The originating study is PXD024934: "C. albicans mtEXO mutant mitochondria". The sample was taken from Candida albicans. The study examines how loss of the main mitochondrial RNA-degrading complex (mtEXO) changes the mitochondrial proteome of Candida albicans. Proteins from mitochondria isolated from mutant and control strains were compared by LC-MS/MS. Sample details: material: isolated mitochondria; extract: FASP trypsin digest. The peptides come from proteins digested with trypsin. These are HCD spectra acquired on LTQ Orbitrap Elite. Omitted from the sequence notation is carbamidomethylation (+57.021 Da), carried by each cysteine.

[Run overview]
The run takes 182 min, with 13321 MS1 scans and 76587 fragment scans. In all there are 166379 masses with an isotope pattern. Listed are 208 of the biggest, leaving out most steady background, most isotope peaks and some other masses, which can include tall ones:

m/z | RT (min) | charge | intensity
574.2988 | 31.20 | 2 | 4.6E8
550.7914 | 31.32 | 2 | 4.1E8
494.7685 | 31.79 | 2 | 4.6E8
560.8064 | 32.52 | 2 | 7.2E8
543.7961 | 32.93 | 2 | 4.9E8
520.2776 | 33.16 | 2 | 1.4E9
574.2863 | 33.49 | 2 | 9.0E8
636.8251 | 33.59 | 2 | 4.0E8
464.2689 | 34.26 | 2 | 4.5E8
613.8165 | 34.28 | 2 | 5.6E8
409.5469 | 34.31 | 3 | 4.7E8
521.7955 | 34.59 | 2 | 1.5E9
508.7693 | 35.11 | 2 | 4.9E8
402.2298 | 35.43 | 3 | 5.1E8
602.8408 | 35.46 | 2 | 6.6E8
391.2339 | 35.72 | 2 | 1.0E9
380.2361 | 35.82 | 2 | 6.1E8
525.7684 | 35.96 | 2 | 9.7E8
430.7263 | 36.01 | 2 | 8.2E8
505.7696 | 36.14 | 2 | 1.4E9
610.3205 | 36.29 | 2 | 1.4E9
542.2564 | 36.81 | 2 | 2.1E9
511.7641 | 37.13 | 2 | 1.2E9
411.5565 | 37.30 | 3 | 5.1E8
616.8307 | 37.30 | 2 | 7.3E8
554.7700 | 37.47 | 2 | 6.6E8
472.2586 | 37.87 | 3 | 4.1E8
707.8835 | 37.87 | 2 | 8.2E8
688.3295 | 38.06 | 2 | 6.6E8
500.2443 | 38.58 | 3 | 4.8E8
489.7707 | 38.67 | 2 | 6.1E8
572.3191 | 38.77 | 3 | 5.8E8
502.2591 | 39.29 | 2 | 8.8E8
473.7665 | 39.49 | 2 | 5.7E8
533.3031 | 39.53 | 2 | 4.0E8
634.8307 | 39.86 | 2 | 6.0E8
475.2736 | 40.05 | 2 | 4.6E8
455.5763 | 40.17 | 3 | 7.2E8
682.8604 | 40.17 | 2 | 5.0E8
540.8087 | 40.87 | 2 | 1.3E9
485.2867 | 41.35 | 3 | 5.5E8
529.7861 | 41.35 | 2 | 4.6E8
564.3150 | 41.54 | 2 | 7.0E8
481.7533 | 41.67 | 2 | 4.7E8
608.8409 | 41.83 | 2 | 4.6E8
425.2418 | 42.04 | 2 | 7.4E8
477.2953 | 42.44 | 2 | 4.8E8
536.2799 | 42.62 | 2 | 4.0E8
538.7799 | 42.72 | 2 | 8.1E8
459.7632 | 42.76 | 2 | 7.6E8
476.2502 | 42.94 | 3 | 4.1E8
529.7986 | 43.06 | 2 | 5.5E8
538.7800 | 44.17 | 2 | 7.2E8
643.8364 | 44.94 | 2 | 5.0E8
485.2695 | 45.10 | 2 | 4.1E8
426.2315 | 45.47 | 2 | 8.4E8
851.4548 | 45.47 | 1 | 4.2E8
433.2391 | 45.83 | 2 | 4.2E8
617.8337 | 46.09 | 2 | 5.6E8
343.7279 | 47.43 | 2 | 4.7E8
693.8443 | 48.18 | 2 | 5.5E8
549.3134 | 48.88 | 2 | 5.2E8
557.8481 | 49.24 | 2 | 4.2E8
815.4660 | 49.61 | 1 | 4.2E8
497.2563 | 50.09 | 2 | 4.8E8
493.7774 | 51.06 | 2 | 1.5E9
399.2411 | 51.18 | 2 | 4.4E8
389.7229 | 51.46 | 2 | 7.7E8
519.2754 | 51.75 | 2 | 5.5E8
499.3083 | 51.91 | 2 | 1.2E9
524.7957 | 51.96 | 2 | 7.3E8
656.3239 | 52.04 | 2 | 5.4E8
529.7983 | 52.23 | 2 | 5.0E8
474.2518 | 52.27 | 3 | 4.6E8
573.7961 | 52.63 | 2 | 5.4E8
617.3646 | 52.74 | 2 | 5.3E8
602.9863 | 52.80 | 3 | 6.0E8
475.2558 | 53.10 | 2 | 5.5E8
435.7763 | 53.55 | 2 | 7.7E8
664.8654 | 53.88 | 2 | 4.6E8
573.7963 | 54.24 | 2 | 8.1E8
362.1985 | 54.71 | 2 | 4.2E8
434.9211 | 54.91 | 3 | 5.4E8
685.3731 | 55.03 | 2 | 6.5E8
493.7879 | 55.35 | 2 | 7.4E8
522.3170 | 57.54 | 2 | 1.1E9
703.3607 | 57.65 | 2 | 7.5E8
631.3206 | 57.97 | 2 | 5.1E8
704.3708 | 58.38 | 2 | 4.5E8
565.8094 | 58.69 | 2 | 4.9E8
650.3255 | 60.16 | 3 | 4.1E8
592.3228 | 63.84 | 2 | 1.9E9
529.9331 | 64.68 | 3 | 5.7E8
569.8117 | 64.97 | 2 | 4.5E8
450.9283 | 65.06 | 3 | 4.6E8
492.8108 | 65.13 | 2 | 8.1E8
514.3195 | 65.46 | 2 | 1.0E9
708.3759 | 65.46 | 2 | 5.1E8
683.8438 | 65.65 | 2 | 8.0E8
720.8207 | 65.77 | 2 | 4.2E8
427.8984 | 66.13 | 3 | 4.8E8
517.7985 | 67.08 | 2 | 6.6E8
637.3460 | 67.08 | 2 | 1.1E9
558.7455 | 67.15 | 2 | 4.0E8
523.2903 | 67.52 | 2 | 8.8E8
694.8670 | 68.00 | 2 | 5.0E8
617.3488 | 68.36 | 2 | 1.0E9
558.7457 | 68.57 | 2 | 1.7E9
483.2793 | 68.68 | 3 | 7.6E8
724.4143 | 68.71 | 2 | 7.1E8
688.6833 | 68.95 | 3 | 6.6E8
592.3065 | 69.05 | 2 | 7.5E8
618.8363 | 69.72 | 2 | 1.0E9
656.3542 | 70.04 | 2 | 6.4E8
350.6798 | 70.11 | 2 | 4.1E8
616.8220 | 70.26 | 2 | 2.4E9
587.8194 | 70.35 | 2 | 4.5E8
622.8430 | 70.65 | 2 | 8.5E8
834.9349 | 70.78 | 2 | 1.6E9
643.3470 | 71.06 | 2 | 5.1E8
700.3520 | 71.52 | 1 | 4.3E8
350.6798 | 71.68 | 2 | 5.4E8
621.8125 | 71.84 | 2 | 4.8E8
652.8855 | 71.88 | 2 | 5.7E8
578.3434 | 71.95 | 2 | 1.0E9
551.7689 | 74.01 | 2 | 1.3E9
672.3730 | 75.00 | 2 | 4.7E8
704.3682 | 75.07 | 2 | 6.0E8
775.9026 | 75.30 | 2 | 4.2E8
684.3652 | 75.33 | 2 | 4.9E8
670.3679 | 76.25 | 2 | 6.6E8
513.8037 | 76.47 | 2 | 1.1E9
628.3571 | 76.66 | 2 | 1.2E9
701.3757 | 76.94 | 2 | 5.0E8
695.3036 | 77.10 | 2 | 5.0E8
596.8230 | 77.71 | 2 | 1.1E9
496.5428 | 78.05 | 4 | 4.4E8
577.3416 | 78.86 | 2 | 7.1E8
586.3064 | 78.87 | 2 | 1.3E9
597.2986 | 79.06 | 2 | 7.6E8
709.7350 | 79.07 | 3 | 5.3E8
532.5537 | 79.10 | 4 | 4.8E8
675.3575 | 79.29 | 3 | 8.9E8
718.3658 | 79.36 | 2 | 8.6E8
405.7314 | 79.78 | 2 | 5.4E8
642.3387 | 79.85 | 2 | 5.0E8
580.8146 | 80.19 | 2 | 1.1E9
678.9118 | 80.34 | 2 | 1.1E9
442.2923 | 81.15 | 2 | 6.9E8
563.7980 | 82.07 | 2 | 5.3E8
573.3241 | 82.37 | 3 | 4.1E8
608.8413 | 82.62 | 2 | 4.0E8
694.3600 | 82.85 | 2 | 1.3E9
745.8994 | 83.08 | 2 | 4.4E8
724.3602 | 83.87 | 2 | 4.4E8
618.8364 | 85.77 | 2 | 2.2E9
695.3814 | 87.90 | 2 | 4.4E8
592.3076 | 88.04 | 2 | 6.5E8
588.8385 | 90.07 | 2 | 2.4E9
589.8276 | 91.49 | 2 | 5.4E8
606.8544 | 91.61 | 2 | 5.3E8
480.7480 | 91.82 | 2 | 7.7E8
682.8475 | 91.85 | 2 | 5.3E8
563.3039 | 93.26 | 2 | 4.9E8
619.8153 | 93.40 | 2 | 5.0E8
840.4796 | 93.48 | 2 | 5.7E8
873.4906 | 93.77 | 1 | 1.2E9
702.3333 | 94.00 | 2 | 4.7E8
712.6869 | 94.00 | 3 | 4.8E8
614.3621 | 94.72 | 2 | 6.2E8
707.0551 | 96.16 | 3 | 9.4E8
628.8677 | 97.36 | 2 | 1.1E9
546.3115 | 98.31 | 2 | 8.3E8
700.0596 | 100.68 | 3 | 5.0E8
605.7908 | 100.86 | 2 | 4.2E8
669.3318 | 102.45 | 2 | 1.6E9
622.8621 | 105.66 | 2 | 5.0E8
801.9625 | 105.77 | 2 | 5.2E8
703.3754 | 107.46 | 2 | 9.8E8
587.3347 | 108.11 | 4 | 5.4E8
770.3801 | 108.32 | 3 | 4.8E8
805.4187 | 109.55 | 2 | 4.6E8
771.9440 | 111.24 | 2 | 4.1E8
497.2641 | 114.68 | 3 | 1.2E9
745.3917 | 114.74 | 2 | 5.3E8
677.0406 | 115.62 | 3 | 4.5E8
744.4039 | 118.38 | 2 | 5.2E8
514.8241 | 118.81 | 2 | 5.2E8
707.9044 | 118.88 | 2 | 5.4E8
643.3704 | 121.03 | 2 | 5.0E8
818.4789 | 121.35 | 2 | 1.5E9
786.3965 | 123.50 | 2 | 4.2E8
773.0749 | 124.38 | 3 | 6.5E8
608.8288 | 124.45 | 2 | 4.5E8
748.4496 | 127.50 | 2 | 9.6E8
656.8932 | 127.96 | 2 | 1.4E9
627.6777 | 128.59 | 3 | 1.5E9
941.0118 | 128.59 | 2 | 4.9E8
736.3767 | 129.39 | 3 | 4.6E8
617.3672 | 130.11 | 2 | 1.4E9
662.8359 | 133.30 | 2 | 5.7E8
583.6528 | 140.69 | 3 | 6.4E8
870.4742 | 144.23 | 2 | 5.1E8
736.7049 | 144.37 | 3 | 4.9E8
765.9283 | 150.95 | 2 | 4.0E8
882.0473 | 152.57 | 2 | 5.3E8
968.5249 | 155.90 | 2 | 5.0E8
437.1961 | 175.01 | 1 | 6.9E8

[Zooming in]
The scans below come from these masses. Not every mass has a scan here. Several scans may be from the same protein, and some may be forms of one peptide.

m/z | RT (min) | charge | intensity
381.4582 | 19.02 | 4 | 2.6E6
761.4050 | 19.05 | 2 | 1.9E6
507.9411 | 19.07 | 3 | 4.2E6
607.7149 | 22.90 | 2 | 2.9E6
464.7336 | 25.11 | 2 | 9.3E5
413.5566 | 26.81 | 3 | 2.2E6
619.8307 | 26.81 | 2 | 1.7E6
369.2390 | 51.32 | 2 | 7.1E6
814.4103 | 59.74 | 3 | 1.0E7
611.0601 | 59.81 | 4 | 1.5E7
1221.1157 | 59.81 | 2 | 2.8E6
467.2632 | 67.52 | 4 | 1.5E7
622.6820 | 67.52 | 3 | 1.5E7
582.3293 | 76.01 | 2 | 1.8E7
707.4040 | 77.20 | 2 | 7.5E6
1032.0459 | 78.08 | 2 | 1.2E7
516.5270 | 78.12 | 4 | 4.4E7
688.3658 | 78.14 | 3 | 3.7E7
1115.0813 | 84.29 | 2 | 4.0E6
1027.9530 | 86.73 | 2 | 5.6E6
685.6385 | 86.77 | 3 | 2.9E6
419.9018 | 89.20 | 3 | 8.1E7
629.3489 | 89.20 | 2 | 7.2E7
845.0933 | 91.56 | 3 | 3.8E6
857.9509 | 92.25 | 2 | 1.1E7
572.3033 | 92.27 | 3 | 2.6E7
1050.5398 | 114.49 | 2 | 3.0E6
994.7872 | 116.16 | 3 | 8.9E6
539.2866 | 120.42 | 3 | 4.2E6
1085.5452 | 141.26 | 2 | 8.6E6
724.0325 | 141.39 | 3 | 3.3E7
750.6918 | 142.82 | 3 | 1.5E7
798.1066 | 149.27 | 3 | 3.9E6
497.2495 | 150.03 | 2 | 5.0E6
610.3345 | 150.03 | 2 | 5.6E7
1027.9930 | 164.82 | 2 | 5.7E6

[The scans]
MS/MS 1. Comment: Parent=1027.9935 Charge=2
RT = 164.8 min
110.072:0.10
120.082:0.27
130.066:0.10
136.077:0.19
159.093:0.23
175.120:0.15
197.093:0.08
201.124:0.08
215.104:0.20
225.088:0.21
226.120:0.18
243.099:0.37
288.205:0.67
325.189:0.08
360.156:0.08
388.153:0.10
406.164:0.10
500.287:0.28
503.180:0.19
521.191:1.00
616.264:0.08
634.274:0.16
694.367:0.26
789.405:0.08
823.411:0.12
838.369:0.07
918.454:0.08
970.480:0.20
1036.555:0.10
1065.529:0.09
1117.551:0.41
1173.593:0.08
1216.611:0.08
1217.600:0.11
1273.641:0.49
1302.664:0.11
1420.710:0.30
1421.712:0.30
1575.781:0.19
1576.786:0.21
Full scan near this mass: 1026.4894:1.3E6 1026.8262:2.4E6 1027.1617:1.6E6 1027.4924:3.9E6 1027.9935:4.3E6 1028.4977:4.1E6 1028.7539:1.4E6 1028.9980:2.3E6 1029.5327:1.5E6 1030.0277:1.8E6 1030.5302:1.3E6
Peaks accounted for: none made
Top candidate: none found

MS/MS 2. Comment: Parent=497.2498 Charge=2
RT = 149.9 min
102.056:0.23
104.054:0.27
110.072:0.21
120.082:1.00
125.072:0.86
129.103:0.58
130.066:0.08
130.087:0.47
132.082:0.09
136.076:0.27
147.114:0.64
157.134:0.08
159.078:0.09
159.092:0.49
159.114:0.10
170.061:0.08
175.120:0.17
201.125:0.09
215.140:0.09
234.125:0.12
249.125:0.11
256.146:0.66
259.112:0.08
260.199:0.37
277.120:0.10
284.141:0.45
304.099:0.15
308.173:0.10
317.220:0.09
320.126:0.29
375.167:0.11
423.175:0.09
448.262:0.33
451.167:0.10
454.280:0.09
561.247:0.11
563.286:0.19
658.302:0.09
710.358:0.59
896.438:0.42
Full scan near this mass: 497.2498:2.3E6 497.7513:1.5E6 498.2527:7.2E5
Peaks accounted for:
* 147.114 = y1 +K
* 260.199 = y2 +L
* 448.262 = y4 +GM
* 563.286 = y5 +D
* 710.358 = y6 +F
* 896.438 = y7 +W
* 284.141 = b2 +PW
* 129.103 = y1-H2O
* 130.087 = y1-NH3
* 256.146 = a2
* 304.099 = int. DGM
* 320.126 = int. FDG
* 451.167 = int. FDGM
* 104.054 = imm M
* 120.082 = imm F
* 159.092 = imm W
Top candidate: PWFDGMLK
Confidence in the match: 0.99
Also possible: none

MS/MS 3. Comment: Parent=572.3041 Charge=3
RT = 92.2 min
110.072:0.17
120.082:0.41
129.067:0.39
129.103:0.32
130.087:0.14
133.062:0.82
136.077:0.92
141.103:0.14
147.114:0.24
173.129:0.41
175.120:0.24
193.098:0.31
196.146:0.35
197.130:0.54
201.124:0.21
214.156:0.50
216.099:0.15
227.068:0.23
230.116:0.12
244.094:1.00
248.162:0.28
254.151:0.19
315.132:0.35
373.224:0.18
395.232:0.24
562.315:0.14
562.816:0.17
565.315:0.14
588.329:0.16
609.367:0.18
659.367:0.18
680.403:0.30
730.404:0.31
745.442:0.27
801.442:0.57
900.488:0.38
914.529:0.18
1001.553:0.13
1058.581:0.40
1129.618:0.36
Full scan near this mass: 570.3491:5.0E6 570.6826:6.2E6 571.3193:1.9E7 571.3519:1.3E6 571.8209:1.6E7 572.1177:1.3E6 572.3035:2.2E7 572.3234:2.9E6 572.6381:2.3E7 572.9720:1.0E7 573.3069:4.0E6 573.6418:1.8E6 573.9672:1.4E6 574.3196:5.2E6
Peaks accounted for:
* 175.120 = y1 +R
* 588.329 = y4 +HYI
* 659.367 = y5 +A
* 730.404 = y6 +A
* 801.442 = y7 +A
* 914.529 = y8 +I
* 1001.553 = y9 +S
* 1058.581 = y10 +G
* 1129.618 = y11 +A
* 565.315 = y11^2+
* 244.094 = b2 +DQ
* 315.132 = b3 +A
* 227.068 = b2-NH3
* 216.099 = a2
* 129.067 = int. AG
* 173.129 = int. SI-CO
* 201.124 = int. SI
* 230.116 = int. AAS
* 110.072 = imm H
* 136.077 = imm Y
Top candidate: DQAASIAGSIAAAHYIR
Confidence in the match: 0.99
Also possible: none
Probably co-isolated: QIGYATLFTK/2 at m/z 571.32, with y1 147.114, y2 248.162, y3 395.232, y5 609.367, y6 680.403, y8 900.488

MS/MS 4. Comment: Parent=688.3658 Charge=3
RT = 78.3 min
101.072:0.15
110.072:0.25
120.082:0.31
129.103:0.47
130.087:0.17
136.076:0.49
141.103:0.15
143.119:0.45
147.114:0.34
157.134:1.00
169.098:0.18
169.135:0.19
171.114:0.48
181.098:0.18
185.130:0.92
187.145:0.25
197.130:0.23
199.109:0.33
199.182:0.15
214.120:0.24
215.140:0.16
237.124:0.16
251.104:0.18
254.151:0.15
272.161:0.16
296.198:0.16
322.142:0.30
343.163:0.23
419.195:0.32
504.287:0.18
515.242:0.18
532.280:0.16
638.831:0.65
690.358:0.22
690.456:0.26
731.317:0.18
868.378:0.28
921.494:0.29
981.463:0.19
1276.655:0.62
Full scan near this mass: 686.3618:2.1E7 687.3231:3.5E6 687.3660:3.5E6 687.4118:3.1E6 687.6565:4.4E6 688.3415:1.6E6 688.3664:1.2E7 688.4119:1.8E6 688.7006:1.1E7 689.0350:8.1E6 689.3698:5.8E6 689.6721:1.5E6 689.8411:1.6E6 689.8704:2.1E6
Peaks accounted for:
* 147.114 = y1 +K
* 515.242 = y4 +HCA
* 731.317 = y6 +TD
* 868.378 = y7 +H
* 981.463 = y8 +L
* 1276.655 = y11 +PVV
* 638.831 = y11^2+
* 185.130 = b2 +AI
* 129.103 = y1-H2O
* 130.087 = y1-NH3
* 157.134 = a2
* 141.103 = int. AP-CO
* 143.119 = int. GI-CO
* 169.098 = int. AP
* 169.135 = int. PV-CO
* 171.114 = int. GI
* 181.098 = int. PT-H2O
* 197.130 = int. PV
* 199.109 = int. PT
* 296.198 = int. PVV
* 322.142 = int. TYG
* 419.195 = int. PTYG
* 532.280 = int. PTYGI
* 110.072 = imm H
* 136.076 = imm Y
Top candidate: AIAPTYGIPVVLHTDHCAK
Confidence in the match: 0.90
Also possible: none

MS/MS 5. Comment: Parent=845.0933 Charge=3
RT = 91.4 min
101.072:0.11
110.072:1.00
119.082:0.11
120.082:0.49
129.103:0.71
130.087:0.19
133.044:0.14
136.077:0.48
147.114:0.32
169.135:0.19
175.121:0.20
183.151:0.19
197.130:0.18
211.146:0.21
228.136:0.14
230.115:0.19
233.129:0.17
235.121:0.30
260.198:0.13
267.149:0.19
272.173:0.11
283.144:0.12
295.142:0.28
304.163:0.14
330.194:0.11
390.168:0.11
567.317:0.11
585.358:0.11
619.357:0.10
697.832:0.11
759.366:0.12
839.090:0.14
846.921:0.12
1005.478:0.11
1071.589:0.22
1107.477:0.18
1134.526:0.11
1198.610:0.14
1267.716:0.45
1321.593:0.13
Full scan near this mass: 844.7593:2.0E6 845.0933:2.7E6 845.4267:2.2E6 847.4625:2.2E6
Peaks accounted for:
* 147.114 = y1 +K
* 260.198 = y2 +I
* 235.121 = b2 +HP
* 129.103 = y1-H2O
* 130.087 = y1-NH3
* 697.832 = y13-NH3^2+
* 330.194 = b3-H2O
* 846.921 = b16-H2O^2+
* 839.090 = precursor-NH3^3+
* 101.072 = imm Q
* 110.072 = imm H
* 120.082 = imm F
* 136.077 = imm Y
Top candidate: HPLYLVFHGGSGSTQEEFNTAIK isolated at M+1
Confidence in the match: 0.55
Also possible: anything else, 0.45

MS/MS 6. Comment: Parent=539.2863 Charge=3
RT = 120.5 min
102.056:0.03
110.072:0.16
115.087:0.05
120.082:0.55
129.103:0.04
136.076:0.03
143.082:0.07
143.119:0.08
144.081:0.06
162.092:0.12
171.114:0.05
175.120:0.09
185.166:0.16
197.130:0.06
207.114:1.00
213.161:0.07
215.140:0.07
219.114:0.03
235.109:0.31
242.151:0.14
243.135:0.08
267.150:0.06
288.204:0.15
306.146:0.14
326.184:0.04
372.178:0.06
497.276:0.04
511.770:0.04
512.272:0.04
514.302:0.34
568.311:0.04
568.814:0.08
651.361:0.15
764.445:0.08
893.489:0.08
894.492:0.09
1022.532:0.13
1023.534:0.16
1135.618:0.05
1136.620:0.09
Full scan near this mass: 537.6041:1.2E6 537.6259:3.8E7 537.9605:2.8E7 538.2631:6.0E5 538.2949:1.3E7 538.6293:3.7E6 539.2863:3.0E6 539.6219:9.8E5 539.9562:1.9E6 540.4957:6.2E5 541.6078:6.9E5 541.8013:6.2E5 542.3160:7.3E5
Peaks accounted for:
* 213.161 = b2 +IV
* 129.103 = y1-H2O
* 185.166 = a2
* 102.056 = imm E
* 120.082 = imm F
Top candidate: IVFFFTEIDDNKK
Confidence in the match: 0.45
Also possible: anything else, 0.55

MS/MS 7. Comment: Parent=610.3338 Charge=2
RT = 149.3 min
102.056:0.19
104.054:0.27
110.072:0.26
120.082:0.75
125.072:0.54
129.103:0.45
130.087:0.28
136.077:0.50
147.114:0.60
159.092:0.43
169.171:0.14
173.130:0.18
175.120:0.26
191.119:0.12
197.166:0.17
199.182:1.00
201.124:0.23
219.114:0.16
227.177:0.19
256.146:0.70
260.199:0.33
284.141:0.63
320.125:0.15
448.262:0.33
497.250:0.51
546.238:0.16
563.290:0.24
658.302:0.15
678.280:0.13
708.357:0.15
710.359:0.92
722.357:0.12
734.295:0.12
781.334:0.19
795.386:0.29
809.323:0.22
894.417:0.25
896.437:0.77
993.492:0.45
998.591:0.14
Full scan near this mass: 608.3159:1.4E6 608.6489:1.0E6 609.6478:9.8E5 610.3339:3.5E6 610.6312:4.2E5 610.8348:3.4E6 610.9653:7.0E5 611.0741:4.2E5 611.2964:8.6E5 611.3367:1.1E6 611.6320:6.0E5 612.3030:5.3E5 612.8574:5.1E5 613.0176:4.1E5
Relative to scan 2, the neutral mass is about 226.17 Da heavier. The two peak together, so the shorter may have broken off the longer in the ion source. Recurring here: that scan's y1, y2, y4, y5, y6 and y7.
Peaks accounted for:
* 147.114 = y1 +K
* 260.199 = y2 +L
* 448.262 = y4 +GM
* 563.290 = y5 +D
* 710.359 = y6 +F
* 896.437 = y7 +W
* 993.492 = y8 +P
* 497.250 = y8^2+
* 227.177 = b2 +LL
* 129.103 = y1-H2O
* 130.087 = y1-NH3
* 199.182 = a2
* 256.146 = int. PW-CO
* 284.141 = int. PW
* 320.125 = int. FDG
* 546.238 = int. PWFD
* 104.054 = imm M
* 120.082 = imm F
* 159.092 = imm W
Top candidate: LLPWFDGMLK
Confidence in the match: 0.99
Also possible: none

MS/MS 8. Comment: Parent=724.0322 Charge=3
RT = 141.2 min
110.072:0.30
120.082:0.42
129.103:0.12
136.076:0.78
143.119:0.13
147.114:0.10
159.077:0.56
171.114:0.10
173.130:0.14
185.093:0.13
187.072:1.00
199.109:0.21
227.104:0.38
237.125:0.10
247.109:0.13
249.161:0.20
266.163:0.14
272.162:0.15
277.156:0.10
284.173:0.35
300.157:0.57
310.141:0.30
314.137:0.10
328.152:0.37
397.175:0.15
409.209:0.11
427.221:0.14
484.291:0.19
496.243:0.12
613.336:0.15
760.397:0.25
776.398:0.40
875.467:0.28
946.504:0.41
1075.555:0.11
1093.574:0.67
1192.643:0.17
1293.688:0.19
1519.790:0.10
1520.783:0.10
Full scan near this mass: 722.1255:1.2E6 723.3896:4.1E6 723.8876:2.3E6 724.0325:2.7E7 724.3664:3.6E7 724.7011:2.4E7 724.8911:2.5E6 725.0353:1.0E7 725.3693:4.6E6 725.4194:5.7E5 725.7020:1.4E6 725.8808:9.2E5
Peaks accounted for:
* 147.114 = y1 +K
* 284.173 = y2 +H
* 484.291 = y4 +SL
* 613.336 = y5 +E
* 776.398 = y6 +Y
* 875.467 = y7 +V
* 946.504 = y8 +A
* 1093.574 = y9 +F
* 1192.643 = y10 +V
* 1293.688 = y11 +T
* 1519.790 = y13 +PE
* 760.397 = y13^2+
* 187.072 = b2 +DA
* 300.157 = b3 +L
* 129.103 = y1-H2O
* 266.163 = y2-H2O
* 1075.555 = y9-H2O
* 159.077 = a2
* 272.162 = a3
* 143.119 = int. AV-CO
* 171.114 = int. AV
* 185.093 = int. SP
* 199.109 = int. PE-CO
* 227.104 = int. PE
* 249.161 = int. LY-CO
* 277.156 = int. LY
* 310.141 = int. PET-H2O
* 314.137 = int. SPE
* 328.152 = int. PET
* 427.221 = int. PETV
* 110.072 = imm H
* 120.082 = imm F
* 136.076 = imm Y
* 1520.783 = y13 isotope
Top candidate: DALYTSPETVFAVYESLHK
Confidence in the match: 0.99
Also possible: none

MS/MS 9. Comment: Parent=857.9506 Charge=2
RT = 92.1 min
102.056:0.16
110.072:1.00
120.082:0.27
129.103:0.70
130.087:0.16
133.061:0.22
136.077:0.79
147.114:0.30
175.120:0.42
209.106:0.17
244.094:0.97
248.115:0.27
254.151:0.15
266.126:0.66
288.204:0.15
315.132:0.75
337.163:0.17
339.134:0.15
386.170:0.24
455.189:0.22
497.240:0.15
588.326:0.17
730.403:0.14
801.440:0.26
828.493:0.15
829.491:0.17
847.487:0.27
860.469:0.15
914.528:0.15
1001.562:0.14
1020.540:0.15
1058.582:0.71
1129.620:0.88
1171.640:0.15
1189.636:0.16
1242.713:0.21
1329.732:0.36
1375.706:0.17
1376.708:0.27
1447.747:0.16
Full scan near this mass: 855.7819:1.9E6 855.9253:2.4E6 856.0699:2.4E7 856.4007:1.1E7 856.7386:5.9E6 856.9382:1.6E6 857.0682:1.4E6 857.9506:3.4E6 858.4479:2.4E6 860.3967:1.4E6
Same neutral mass as scan 3, in a different charge state and at about the same time. Recurring here: scan 3's y1, y4, y6, y7, y8, y9, y10 and y11.
Peaks accounted for:
* 175.120 = y1 +R
* 288.204 = y2 +I
* 588.326 = y4 +HY
* 730.403 = y6 +AA
* 801.440 = y7 +A
* 914.528 = y8 +I
* 1001.562 = y9 +S
* 1058.582 = y10 +G
* 1129.620 = y11 +A
* 1242.713 = y12 +I
* 1329.732 = y13 +S
* 244.094 = b2 +DQ
* 315.132 = b3 +A
* 386.170 = b4 +A
* 455.189 = b5-H2O
* 209.106 = int. AH
* 110.072 = imm H
* 136.077 = imm Y
Top candidate: DQAASIAGSIAAAHYIR
Confidence in the match: 0.99
Also possible: none

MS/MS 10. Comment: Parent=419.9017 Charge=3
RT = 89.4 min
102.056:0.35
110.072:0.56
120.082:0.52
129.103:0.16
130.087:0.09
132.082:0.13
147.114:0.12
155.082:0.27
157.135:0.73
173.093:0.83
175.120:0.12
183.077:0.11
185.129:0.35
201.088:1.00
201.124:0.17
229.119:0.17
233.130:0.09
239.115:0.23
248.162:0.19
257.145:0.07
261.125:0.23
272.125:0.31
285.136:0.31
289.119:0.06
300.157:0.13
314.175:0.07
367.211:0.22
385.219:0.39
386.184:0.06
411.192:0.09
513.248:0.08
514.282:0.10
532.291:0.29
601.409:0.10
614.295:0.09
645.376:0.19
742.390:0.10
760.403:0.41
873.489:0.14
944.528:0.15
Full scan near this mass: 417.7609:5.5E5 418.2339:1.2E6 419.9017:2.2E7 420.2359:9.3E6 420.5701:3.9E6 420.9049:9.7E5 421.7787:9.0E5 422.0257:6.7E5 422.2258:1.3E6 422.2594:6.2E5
Peaks accounted for:
* 147.114 = y1 +K
* 248.162 = y2 +T
* 385.219 = y3 +H
* 532.291 = y4 +F
* 645.376 = y5 +I
* 760.403 = y6 +D
* 944.528 = y8 +AL
* 185.129 = b2 +IA
* 314.175 = b3 +E
* 129.103 = y1-H2O
* 130.087 = y1-NH3
* 367.211 = y3-H2O
* 514.282 = y4-H2O
* 742.390 = y6-H2O
* 157.135 = a2
* 173.093 = int. AE-CO
* 183.077 = int. AE-H2O
* 201.088 = int. AE
* 201.124 = int. LD-CO
* 229.119 = int. LD
* 239.115 = int. HT
* 272.125 = int. AEA
* 285.136 = int. FH
* 300.157 = int. ALD
* 386.184 = int. FHT
* 513.248 = int. DIFH
* 102.056 = imm E
* 110.072 = imm H
* 120.082 = imm F
Top candidate: IAEALDIFHTK
Confidence in the match: 0.99
Also possible: none

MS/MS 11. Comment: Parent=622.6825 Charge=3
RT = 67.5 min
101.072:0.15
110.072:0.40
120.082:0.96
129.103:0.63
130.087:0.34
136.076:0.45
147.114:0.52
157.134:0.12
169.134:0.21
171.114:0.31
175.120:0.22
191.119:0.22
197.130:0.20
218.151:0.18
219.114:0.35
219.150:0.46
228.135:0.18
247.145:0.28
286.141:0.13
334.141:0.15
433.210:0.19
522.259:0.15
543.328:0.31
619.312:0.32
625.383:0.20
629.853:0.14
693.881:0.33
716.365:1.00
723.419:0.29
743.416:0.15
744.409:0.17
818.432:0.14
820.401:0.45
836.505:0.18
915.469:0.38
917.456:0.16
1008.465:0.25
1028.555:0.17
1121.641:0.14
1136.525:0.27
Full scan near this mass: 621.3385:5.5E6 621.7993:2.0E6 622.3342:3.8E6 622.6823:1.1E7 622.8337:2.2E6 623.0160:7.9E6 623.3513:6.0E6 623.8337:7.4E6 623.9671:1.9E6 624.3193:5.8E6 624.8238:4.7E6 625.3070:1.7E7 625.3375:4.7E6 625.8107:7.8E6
Peaks accounted for:
* 147.114 = y1 +K
* 218.151 = y2 +A
* 917.456 = y8
* 228.135 = b2 +VQ
* 723.419 = b6
* 836.505 = b7 +I
* 1121.641 = b10 +LGD
* 629.853 = b11^2+ +H
* 693.881 = b12^2+ +Q
* 743.416 = b13^2+ +V
* 129.103 = y1-H2O
* 130.087 = y1-NH3
* 286.141 = int. LGD
* 101.072 = imm Q
* 110.072 = imm H
* 136.076 = imm Y
Top candidate: VQLRPEILGDHQVYAK
Confidence in the match: 0.99
Also possible: none

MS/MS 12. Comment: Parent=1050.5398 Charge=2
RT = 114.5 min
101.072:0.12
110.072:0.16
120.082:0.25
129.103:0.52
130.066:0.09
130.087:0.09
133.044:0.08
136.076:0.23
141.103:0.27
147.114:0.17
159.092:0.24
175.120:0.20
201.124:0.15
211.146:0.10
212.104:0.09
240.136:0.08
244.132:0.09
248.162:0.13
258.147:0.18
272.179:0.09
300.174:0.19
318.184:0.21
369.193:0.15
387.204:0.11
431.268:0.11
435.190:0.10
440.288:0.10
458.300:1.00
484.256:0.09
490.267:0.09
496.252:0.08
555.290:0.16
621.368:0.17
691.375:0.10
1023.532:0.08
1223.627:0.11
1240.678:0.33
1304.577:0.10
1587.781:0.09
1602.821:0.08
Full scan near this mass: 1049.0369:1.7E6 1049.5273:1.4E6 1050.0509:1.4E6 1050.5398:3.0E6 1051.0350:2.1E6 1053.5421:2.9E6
Peaks accounted for:
* 147.114 = y1 +K
* 691.375 = y6
* 129.103 = y1-H2O
* 130.087 = y1-NH3
* 258.147 = y2-NH3
* 201.124 = a2
* 101.072 = imm Q
* 120.082 = imm F
* 136.076 = imm Y
Top candidate: IDKYGDTIFNELSLTDQK
Confidence in the match: 0.55
Also possible: anything else, 0.45

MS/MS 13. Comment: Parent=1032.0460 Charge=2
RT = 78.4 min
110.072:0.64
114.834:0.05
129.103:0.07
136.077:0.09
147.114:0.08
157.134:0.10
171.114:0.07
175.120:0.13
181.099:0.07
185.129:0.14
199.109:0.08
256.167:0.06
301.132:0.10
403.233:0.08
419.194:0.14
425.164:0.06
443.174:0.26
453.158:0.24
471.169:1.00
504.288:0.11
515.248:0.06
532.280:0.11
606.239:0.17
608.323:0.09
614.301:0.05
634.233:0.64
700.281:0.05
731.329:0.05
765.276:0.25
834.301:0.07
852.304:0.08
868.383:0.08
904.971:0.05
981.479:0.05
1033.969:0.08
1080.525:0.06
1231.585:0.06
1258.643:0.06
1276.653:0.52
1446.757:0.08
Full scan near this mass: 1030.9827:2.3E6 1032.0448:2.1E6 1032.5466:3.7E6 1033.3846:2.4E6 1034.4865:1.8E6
Same neutral mass as scan 4, in a different charge state and at about the same time. Recurring here: that scan's b2, y1, y4, y6, y7, y8 and y11.
Peaks accounted for:
* 147.114 = y1 +K
* 515.248 = y4 +HCA
* 731.329 = y6 +TD
* 868.383 = y7 +H
* 981.479 = y8 +L
* 1080.525 = y9 +V
* 1276.653 = y11 +PV
* 1446.757 = y13 +GI
* 185.129 = b2 +AI
* 256.167 = b3 +A
* 129.103 = y1-H2O
* 1258.643 = y11-H2O
* 157.134 = a2
* 419.194 = int. PTYG
* 532.280 = int. PTYGI
* 110.072 = imm H
* 136.077 = imm Y
Top candidate: AIAPTYGIPVVLHTDHCAK
Confidence in the match: 0.99
Also possible: none

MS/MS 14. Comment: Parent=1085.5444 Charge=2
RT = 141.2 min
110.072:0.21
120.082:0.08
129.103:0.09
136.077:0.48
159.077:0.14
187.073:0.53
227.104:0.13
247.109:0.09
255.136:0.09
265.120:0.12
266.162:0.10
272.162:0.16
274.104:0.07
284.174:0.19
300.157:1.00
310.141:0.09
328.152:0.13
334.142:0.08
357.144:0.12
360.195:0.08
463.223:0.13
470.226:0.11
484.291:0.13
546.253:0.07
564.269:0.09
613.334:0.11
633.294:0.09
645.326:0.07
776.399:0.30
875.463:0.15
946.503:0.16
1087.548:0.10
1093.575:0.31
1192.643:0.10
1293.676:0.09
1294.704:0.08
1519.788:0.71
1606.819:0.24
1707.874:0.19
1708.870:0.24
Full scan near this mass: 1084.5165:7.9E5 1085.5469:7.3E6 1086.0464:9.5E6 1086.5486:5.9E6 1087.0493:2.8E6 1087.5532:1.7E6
Same neutral mass as scan 8, in a different charge state and at about the same time. The peaks in common include scan 8's y4, y5, y6, y7, y8, y9, y10 and y13.
Peaks accounted for:
* 284.174 = y2 +HK
* 484.291 = y4 +SL
* 613.334 = y5 +E
* 776.399 = y6 +Y
* 875.463 = y7 +V
* 946.503 = y8 +A
* 1093.575 = y9 +F
* 1192.643 = y10 +V
* 1519.788 = y13 +PET
* 1606.819 = y14 +S
* 1707.874 = y15 +T
* 187.073 = b2 +DA
* 300.157 = b3 +L
* 463.223 = b4 +Y
* 564.269 = b5 +T
* 129.103 = y1-H2O
* 266.162 = y2-H2O
* 633.294 = b6-H2O
* 159.077 = a2
* 272.162 = a3
* 227.104 = int. PE
* 247.109 = int. YT-H2O
* 265.120 = int. YT
* 310.141 = int. PET-H2O
* 328.152 = int. PET
* 645.326 = int. PETVFA
* 110.072 = imm H
* 120.082 = imm F
* 136.077 = imm Y
* 1708.870 = y15 isotope
Top candidate: DALYTSPETVFAVYESLHK
Confidence in the match: 0.99
Also possible: none

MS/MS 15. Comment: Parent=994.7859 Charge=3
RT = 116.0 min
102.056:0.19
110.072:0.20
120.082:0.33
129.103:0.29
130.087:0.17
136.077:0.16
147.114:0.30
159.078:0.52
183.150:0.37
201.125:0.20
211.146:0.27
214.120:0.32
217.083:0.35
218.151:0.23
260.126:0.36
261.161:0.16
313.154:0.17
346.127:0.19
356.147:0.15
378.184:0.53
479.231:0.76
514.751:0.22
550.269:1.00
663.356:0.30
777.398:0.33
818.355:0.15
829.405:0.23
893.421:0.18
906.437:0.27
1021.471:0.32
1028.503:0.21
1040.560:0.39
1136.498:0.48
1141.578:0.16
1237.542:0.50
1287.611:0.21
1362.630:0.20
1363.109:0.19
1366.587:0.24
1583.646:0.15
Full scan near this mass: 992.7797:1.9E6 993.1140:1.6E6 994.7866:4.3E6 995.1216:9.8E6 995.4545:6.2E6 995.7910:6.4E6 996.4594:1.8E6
Peaks accounted for:
* 147.114 = y1 +K
* 218.151 = y2 +A
* 378.184 = y3 +C
* 479.231 = y4 +T
* 550.269 = y5 +A
* 663.356 = y6 +I
* 777.398 = y7 +N
* 906.437 = y8 +E
* 1021.471 = y9 +D
* 1136.498 = y10 +D
* 1237.542 = y11 +T
* 1366.587 = y12 +E
* 159.078 = b2 +TG
* 260.126 = b3 +T
* 1287.611 = b12
* 129.103 = y1-H2O
* 130.087 = y1-NH3
* 201.125 = y2-NH3
* 183.150 = int. PL-CO
* 211.146 = int. PL
* 217.083 = int. SE
* 261.161 = int. LF
* 346.127 = int. SEE
* 102.056 = imm E
* 110.072 = imm H
* 120.082 = imm F
Top candidate: TGTPLFSSHMLDLSEETDDENIATCAK
Confidence in the match: 0.99
Also possible: none

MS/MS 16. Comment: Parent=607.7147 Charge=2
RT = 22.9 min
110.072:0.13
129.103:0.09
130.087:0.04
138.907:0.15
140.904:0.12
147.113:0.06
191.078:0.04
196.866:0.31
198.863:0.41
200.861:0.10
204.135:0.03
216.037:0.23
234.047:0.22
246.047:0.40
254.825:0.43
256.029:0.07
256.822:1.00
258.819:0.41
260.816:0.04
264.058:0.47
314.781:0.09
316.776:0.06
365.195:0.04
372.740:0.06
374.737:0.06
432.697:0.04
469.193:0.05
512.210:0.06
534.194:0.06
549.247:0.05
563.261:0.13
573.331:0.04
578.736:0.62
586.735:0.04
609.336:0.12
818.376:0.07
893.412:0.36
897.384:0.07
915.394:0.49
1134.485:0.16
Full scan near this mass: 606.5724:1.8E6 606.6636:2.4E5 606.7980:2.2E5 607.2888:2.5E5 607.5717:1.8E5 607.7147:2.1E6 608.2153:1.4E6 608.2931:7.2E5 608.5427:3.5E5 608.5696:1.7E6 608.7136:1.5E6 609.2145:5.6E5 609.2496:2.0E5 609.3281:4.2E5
Peaks accounted for: none made
Top candidate: unassigned

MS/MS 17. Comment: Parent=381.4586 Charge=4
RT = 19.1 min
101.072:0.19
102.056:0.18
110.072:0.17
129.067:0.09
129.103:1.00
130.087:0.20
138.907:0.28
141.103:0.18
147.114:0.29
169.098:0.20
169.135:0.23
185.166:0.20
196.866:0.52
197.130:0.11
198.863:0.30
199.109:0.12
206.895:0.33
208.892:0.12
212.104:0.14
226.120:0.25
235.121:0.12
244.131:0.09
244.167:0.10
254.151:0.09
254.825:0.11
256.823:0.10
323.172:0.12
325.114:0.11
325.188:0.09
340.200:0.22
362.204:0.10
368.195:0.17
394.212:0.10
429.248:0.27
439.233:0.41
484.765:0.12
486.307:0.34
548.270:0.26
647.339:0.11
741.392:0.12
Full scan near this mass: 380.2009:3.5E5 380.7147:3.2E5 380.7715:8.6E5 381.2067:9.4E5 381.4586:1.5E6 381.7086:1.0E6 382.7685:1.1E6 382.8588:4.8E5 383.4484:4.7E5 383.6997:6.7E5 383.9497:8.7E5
Peaks accounted for:
* 147.114 = y1 +K
* 486.307 = y4 +PNK
* 429.248 = y8^2+
* 169.098 = b2 +AP
* 325.188 = b4 +VG
* 439.233 = b5 +N
* 129.103 = y1-H2O
* 130.087 = y1-NH3
* 484.765 = y9-H2O^2+
* 141.103 = a2
* 254.151 = int. PVG
* 340.200 = int. KPN
* 368.195 = int. PVGN
* 102.056 = imm E
Top candidate: APVGNPEGADKPNKK isolated at M+1
Confidence in the match: 0.90
Also possible: none

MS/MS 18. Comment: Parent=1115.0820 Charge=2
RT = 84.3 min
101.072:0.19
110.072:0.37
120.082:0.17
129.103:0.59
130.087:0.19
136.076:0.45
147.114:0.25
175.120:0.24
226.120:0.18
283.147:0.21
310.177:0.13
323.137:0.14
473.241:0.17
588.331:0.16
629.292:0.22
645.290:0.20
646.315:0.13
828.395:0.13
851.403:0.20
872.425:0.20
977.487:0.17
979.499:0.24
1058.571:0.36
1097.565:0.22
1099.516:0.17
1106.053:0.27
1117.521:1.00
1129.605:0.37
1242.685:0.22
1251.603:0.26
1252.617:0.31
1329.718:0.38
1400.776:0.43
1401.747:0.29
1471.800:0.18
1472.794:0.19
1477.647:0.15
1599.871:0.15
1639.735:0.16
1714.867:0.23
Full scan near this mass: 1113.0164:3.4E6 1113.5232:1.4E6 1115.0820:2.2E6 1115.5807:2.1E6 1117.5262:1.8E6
Peaks accounted for:
* 175.120 = y1 +R
* 588.331 = y4 +HYI
* 1058.571 = y10
* 1129.605 = y11 +A
* 1242.685 = y12 +I
* 1329.718 = y13 +S
* 1400.776 = y14 +A
* 1471.800 = y15 +A
* 1599.871 = y16 +Q
* 1714.867 = y17 +D
* 629.292 = b6
* 828.395 = b8 +QA
* 1099.516 = b11 +ASI
* 129.103 = a2
* 1106.053 = precursor-NH3^2+
* 101.072 = imm Q
* 110.072 = imm H
* 136.076 = imm Y
* 1472.794 = y15 isotope
Top candidate: GVDNKDQAASIAGSIAAAHYIR isolated at M+1
Confidence in the match: 0.90
Also possible: none

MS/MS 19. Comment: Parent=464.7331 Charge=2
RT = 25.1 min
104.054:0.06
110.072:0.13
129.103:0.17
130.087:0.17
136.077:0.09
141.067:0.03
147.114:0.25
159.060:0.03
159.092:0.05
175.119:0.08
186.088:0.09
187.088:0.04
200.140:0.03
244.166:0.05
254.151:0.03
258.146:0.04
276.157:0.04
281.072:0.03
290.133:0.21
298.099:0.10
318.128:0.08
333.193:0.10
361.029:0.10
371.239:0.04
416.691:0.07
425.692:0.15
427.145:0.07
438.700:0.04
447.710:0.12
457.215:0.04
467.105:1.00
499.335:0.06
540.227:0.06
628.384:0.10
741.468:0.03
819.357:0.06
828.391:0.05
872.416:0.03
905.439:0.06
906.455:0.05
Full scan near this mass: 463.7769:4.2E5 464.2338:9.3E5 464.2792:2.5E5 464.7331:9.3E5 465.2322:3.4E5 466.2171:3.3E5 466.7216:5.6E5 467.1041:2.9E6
Peaks accounted for:
* 147.114 = y1 +K
* 276.157 = y2 +E
* 298.099 = b2 +CH
* 427.145 = b3 +E
* 540.227 = b4 +L
* 129.103 = y1-H2O
* 130.087 = y1-NH3
* 258.146 = y2-H2O
* 110.072 = imm H
Top candidate: CHELIEK
Confidence in the match: 0.99
Also possible: none

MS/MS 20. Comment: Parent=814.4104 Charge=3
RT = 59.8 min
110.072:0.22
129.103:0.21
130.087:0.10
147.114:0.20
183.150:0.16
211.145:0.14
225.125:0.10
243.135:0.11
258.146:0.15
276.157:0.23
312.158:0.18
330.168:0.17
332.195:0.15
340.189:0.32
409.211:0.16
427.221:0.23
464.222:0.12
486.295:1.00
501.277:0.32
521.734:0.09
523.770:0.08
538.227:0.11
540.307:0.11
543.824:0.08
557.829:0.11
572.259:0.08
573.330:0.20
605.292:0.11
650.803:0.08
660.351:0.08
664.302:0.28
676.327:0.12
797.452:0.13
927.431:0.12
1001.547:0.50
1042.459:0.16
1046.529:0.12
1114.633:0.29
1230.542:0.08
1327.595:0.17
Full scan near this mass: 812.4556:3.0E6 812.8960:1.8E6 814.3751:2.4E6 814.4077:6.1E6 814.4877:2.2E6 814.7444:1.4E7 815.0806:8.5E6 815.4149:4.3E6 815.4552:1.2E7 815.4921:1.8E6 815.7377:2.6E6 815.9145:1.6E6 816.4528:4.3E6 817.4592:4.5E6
Peaks accounted for:
* 147.114 = y1 +K
* 332.195 = y3 +GQ
* 605.292 = y6 +TGD
* 676.327 = y7 +A
* 927.431 = y10 +GGH
* 464.222 = y10^2+
* 660.351 = b5
* 1001.547 = b8 +IID
* 501.277 = b8^2+
* 1114.633 = b9 +L
* 129.103 = y1-H2O
* 130.087 = y1-NH3
* 258.146 = y2-NH3
* 110.072 = imm H
Top candidate: KYRPDIIDLPSTNGGHATGDGQK isolated at M+1
Confidence in the match: 0.90
Also possible: none

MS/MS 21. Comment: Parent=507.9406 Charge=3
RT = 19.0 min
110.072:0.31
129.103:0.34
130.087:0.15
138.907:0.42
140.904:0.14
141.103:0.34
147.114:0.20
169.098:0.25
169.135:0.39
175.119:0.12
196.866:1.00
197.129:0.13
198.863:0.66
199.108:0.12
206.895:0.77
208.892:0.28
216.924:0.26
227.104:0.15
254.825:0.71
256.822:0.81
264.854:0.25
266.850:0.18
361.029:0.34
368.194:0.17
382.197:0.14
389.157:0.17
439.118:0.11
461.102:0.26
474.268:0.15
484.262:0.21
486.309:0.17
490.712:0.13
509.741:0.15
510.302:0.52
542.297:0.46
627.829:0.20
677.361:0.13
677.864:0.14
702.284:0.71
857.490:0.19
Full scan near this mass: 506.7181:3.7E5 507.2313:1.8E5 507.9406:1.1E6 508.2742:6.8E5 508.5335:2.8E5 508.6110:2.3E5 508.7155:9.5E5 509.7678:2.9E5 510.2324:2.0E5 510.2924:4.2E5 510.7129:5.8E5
Peaks accounted for:
* 147.114 = y1 +K
* 486.309 = y4 +PNK
* 857.490 = y8
* 542.297 = y10^2+ +PE
* 627.829 = y12^2+ +GN
* 677.361 = y13^2+ +V
* 484.262 = y14^3+ +P
* 169.098 = b2 +AP
* 129.103 = y1-H2O
* 130.087 = y1-NH3
* 141.103 = a2
* 677.864 = y13^2+ isotope
Top candidate: APVGNPEGADKPNKK
Confidence in the match: 0.90
Also possible: none

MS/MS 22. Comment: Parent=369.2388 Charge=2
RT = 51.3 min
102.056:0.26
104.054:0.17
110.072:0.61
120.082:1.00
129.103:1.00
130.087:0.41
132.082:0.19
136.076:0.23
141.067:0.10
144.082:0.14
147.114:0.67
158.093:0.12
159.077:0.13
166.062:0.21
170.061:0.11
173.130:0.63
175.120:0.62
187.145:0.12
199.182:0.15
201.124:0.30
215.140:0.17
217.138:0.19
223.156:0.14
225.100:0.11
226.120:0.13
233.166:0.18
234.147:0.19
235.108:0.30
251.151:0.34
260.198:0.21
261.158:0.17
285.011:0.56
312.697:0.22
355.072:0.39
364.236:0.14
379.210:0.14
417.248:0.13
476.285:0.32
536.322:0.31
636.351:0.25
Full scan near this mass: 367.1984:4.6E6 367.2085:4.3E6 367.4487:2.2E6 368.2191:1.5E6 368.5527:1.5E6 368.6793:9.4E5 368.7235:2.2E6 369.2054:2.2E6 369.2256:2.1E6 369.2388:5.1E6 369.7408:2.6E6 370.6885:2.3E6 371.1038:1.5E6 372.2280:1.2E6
Peaks accounted for:
* 147.114 = y1 +K
* 312.697 = y6^2+
* 251.151 = b2 +IH
* 364.236 = b3 +L
* 129.103 = y1-H2O
* 130.087 = y1-NH3
* 201.124 = y2-NH3
* 223.156 = a2
* 110.072 = imm H
Top candidate: IHLGVAK
Confidence in the match: 0.90
Also possible: none

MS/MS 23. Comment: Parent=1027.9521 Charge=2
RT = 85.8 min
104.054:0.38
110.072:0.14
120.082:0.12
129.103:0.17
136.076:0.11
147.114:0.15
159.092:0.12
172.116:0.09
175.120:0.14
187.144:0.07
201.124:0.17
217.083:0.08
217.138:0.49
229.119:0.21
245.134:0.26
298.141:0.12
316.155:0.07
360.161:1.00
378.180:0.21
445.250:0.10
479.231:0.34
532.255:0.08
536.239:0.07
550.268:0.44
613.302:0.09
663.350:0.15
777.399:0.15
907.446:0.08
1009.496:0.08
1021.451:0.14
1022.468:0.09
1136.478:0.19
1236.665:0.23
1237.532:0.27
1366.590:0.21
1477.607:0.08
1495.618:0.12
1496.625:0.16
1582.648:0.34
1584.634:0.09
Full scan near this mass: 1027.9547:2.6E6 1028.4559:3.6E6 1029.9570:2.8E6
Relative to scan 15, this peptide measures about 927.45 Da lighter. Recurring here: scan 15's y4, y5, y6, y7, y9, y10, y11 and y12. Shifted by that mass: that scan's b12 to 360.161 (b3 here).
Peaks accounted for:
* 147.114 = y1 +K
* 378.180 = y3 +CA
* 479.231 = y4 +T
* 550.268 = y5 +A
* 663.350 = y6 +I
* 777.399 = y7 +N
* 1021.451 = y9 +DE
* 1136.478 = y10 +D
* 1237.532 = y11 +T
* 1366.590 = y12 +E
* 1495.618 = y13 +E
* 1582.648 = y14 +S
* 245.134 = b2 +ML
* 360.161 = b3 +D
* 129.103 = y1-H2O
* 201.124 = y2-NH3
* 532.255 = y5-H2O
* 1477.607 = y13-H2O
* 217.138 = a2
* 217.083 = int. SE
* 229.119 = int. LD
* 104.054 = imm M
* 1496.625 = y13 isotope
Top candidate: MLDLSEETDDENIATCAK
Confidence in the match: 0.99
Also possible: none

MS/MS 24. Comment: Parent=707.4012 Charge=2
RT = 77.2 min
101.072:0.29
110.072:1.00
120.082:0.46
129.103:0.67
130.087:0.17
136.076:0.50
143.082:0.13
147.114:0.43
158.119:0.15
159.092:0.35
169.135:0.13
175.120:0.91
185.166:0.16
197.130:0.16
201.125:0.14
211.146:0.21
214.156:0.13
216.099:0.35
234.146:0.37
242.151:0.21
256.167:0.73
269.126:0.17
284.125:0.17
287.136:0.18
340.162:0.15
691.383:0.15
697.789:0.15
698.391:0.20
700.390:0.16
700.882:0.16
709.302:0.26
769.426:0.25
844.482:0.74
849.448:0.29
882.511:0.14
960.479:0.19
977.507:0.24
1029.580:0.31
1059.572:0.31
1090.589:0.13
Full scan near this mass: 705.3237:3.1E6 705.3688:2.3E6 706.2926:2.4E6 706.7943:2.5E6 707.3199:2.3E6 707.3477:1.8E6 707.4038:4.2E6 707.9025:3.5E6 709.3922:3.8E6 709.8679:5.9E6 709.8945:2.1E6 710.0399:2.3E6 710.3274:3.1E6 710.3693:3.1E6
Peaks accounted for:
* 147.114 = y1 +K
* 769.426 = b7
* 882.511 = b8 +I
* 1029.580 = b9 +F
* 129.103 = y1-H2O
* 130.087 = y1-NH3
* 698.391 = precursor-H2O^2+
* 110.072 = imm H
* 120.082 = imm F
Top candidate: RIAEALDIFHTK
Confidence in the match: 0.90
Also possible: none

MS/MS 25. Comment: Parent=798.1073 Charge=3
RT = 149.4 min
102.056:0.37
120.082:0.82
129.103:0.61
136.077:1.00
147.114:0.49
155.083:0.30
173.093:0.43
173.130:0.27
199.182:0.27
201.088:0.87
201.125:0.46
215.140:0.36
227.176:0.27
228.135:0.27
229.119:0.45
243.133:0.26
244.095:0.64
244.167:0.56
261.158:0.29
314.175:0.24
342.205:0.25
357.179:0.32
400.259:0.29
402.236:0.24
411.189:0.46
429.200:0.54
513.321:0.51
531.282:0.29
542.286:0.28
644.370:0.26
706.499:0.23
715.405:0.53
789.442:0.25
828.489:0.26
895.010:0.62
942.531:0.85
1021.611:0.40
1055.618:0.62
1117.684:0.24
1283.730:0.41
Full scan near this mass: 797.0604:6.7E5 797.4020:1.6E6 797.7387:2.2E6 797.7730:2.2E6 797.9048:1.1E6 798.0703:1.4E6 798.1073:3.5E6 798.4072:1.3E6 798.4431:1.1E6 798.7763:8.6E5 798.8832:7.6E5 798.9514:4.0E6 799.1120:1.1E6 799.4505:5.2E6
Peaks accounted for:
* 513.321 = y4
* 1117.684 = y9
* 895.010 = y15^2+
* 244.095 = b3-H2O
* 357.179 = b4-H2O
* 342.205 = int. LLD
* 102.056 = imm E
* 120.082 = imm F
* 136.077 = imm Y
Top candidate: SSSLLDPGFELQSYILKPIQR isolated at M+1
Confidence in the match: 0.60
Also possible: anything else, 0.40

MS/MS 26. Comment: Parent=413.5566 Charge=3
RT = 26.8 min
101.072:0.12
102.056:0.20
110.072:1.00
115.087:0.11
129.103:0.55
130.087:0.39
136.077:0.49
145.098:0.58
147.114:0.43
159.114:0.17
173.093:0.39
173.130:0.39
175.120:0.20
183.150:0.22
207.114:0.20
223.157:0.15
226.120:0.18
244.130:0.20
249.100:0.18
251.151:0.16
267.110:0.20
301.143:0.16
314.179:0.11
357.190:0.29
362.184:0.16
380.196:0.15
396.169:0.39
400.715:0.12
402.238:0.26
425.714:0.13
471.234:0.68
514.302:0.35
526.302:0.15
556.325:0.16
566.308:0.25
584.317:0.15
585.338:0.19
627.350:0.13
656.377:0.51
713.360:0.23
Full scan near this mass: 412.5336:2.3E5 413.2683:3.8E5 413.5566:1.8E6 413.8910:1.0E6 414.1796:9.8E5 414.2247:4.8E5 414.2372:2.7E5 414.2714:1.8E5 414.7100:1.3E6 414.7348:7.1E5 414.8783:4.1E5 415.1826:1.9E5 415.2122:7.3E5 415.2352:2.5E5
Peaks accounted for:
* 147.114 = y1 +K
* 526.302 = y4 +HLE
* 357.190 = b3 +RAE
* 471.234 = b4 +N
* 584.317 = b5 +I
* 713.360 = b6 +E
* 425.714 = b7^2+ +H
* 129.103 = y1-H2O
* 130.087 = y1-NH3
* 566.308 = b5-H2O
* 556.325 = a5
* 362.184 = int. IEH-H2O
* 380.196 = int. IEH
* 102.056 = imm E
* 110.072 = imm H
Top candidate: RAENIEHLEK
Confidence in the match: 0.99
Also possible: none

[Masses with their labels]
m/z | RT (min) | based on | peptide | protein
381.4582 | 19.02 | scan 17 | APVGNPEGADKPNKK isolated at M+1 | FBA1
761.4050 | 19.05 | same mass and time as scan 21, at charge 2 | APVGNPEGADKPNKK | FBA1
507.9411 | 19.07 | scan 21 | APVGNPEGADKPNKK | FBA1
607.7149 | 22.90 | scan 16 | unknown | -
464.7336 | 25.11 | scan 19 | CHELIEK | MODF
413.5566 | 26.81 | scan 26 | RAENIEHLEK | CDC24
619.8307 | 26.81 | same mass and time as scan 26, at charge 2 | RAENIEHLEK | CDC24
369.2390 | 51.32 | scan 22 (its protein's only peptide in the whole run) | IHLGVAK | DBP6 (rests on one peptide)
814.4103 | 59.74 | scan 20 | KYRPDIIDLPSTNGGHATGDGQK isolated at M+1 | OSM2
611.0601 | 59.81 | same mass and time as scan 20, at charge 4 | KYRPDIIDLPSTNGGHATGDGQK isolated at M+1 | OSM2
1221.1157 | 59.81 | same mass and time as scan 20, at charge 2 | KYRPDIIDLPSTNGGHATGDGQK isolated at M+1 | OSM2
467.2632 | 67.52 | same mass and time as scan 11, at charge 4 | VQLRPEILGDHQVYAK | FBA1
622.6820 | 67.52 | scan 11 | VQLRPEILGDHQVYAK | FBA1
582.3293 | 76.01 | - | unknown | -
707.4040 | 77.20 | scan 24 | RIAEALDIFHTK | FBA1
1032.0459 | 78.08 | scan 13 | AIAPTYGIPVVLHTDHCAK | FBA1
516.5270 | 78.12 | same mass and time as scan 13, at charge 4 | AIAPTYGIPVVLHTDHCAK | FBA1
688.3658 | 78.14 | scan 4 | AIAPTYGIPVVLHTDHCAK | FBA1
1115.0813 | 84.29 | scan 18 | GVDNKDQAASIAGSIAAAHYIR isolated at M+1 | FBA1
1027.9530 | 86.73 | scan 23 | MLDLSEETDDENIATCAK | FBA1
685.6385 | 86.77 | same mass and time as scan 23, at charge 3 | MLDLSEETDDENIATCAK | FBA1
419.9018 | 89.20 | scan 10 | IAEALDIFHTK | FBA1
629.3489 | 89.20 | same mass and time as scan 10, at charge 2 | IAEALDIFHTK | FBA1
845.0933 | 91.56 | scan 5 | HPLYLVFHGGSGSTQEEFNTAIK isolated at M+1 (uncertain) | FBA1, if the peptide is right
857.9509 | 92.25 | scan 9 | DQAASIAGSIAAAHYIR | FBA1
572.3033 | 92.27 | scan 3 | DQAASIAGSIAAAHYIR | FBA1
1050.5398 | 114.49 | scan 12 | IDKYGDTIFNELSLTDQK (uncertain) | MODF, if the peptide is right
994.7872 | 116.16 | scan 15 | TGTPLFSSHMLDLSEETDDENIATCAK | FBA1
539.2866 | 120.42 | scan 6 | IVFFFTEIDDNKK (only a guess) | CDC24, if the peptide is right
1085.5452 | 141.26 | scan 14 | DALYTSPETVFAVYESLHK | FBA1
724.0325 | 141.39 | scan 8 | DALYTSPETVFAVYESLHK | FBA1
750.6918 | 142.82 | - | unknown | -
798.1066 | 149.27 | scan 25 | SSSLLDPGFELQSYILKPIQR isolated at M+1 (uncertain) | CDC24, if the peptide is right
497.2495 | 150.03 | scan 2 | PWFDGMLK | FBA1
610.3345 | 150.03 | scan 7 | LLPWFDGMLK | FBA1
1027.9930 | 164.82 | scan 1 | unknown | -

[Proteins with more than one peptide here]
- Scans 2, 3, 4, 7, 8, 9, 10, 11, 13, 14, 15, 17, 18, 21, 23 and 24: 12 peptides of Fructose-bisphosphate aldolase (FBA1, Q9URB4). These scans cover residues 73-113, 115-124, 133-159, 193-211, 234-249, 313-327 and 345-356 of its 359 residues. Scan 5 may belong here too.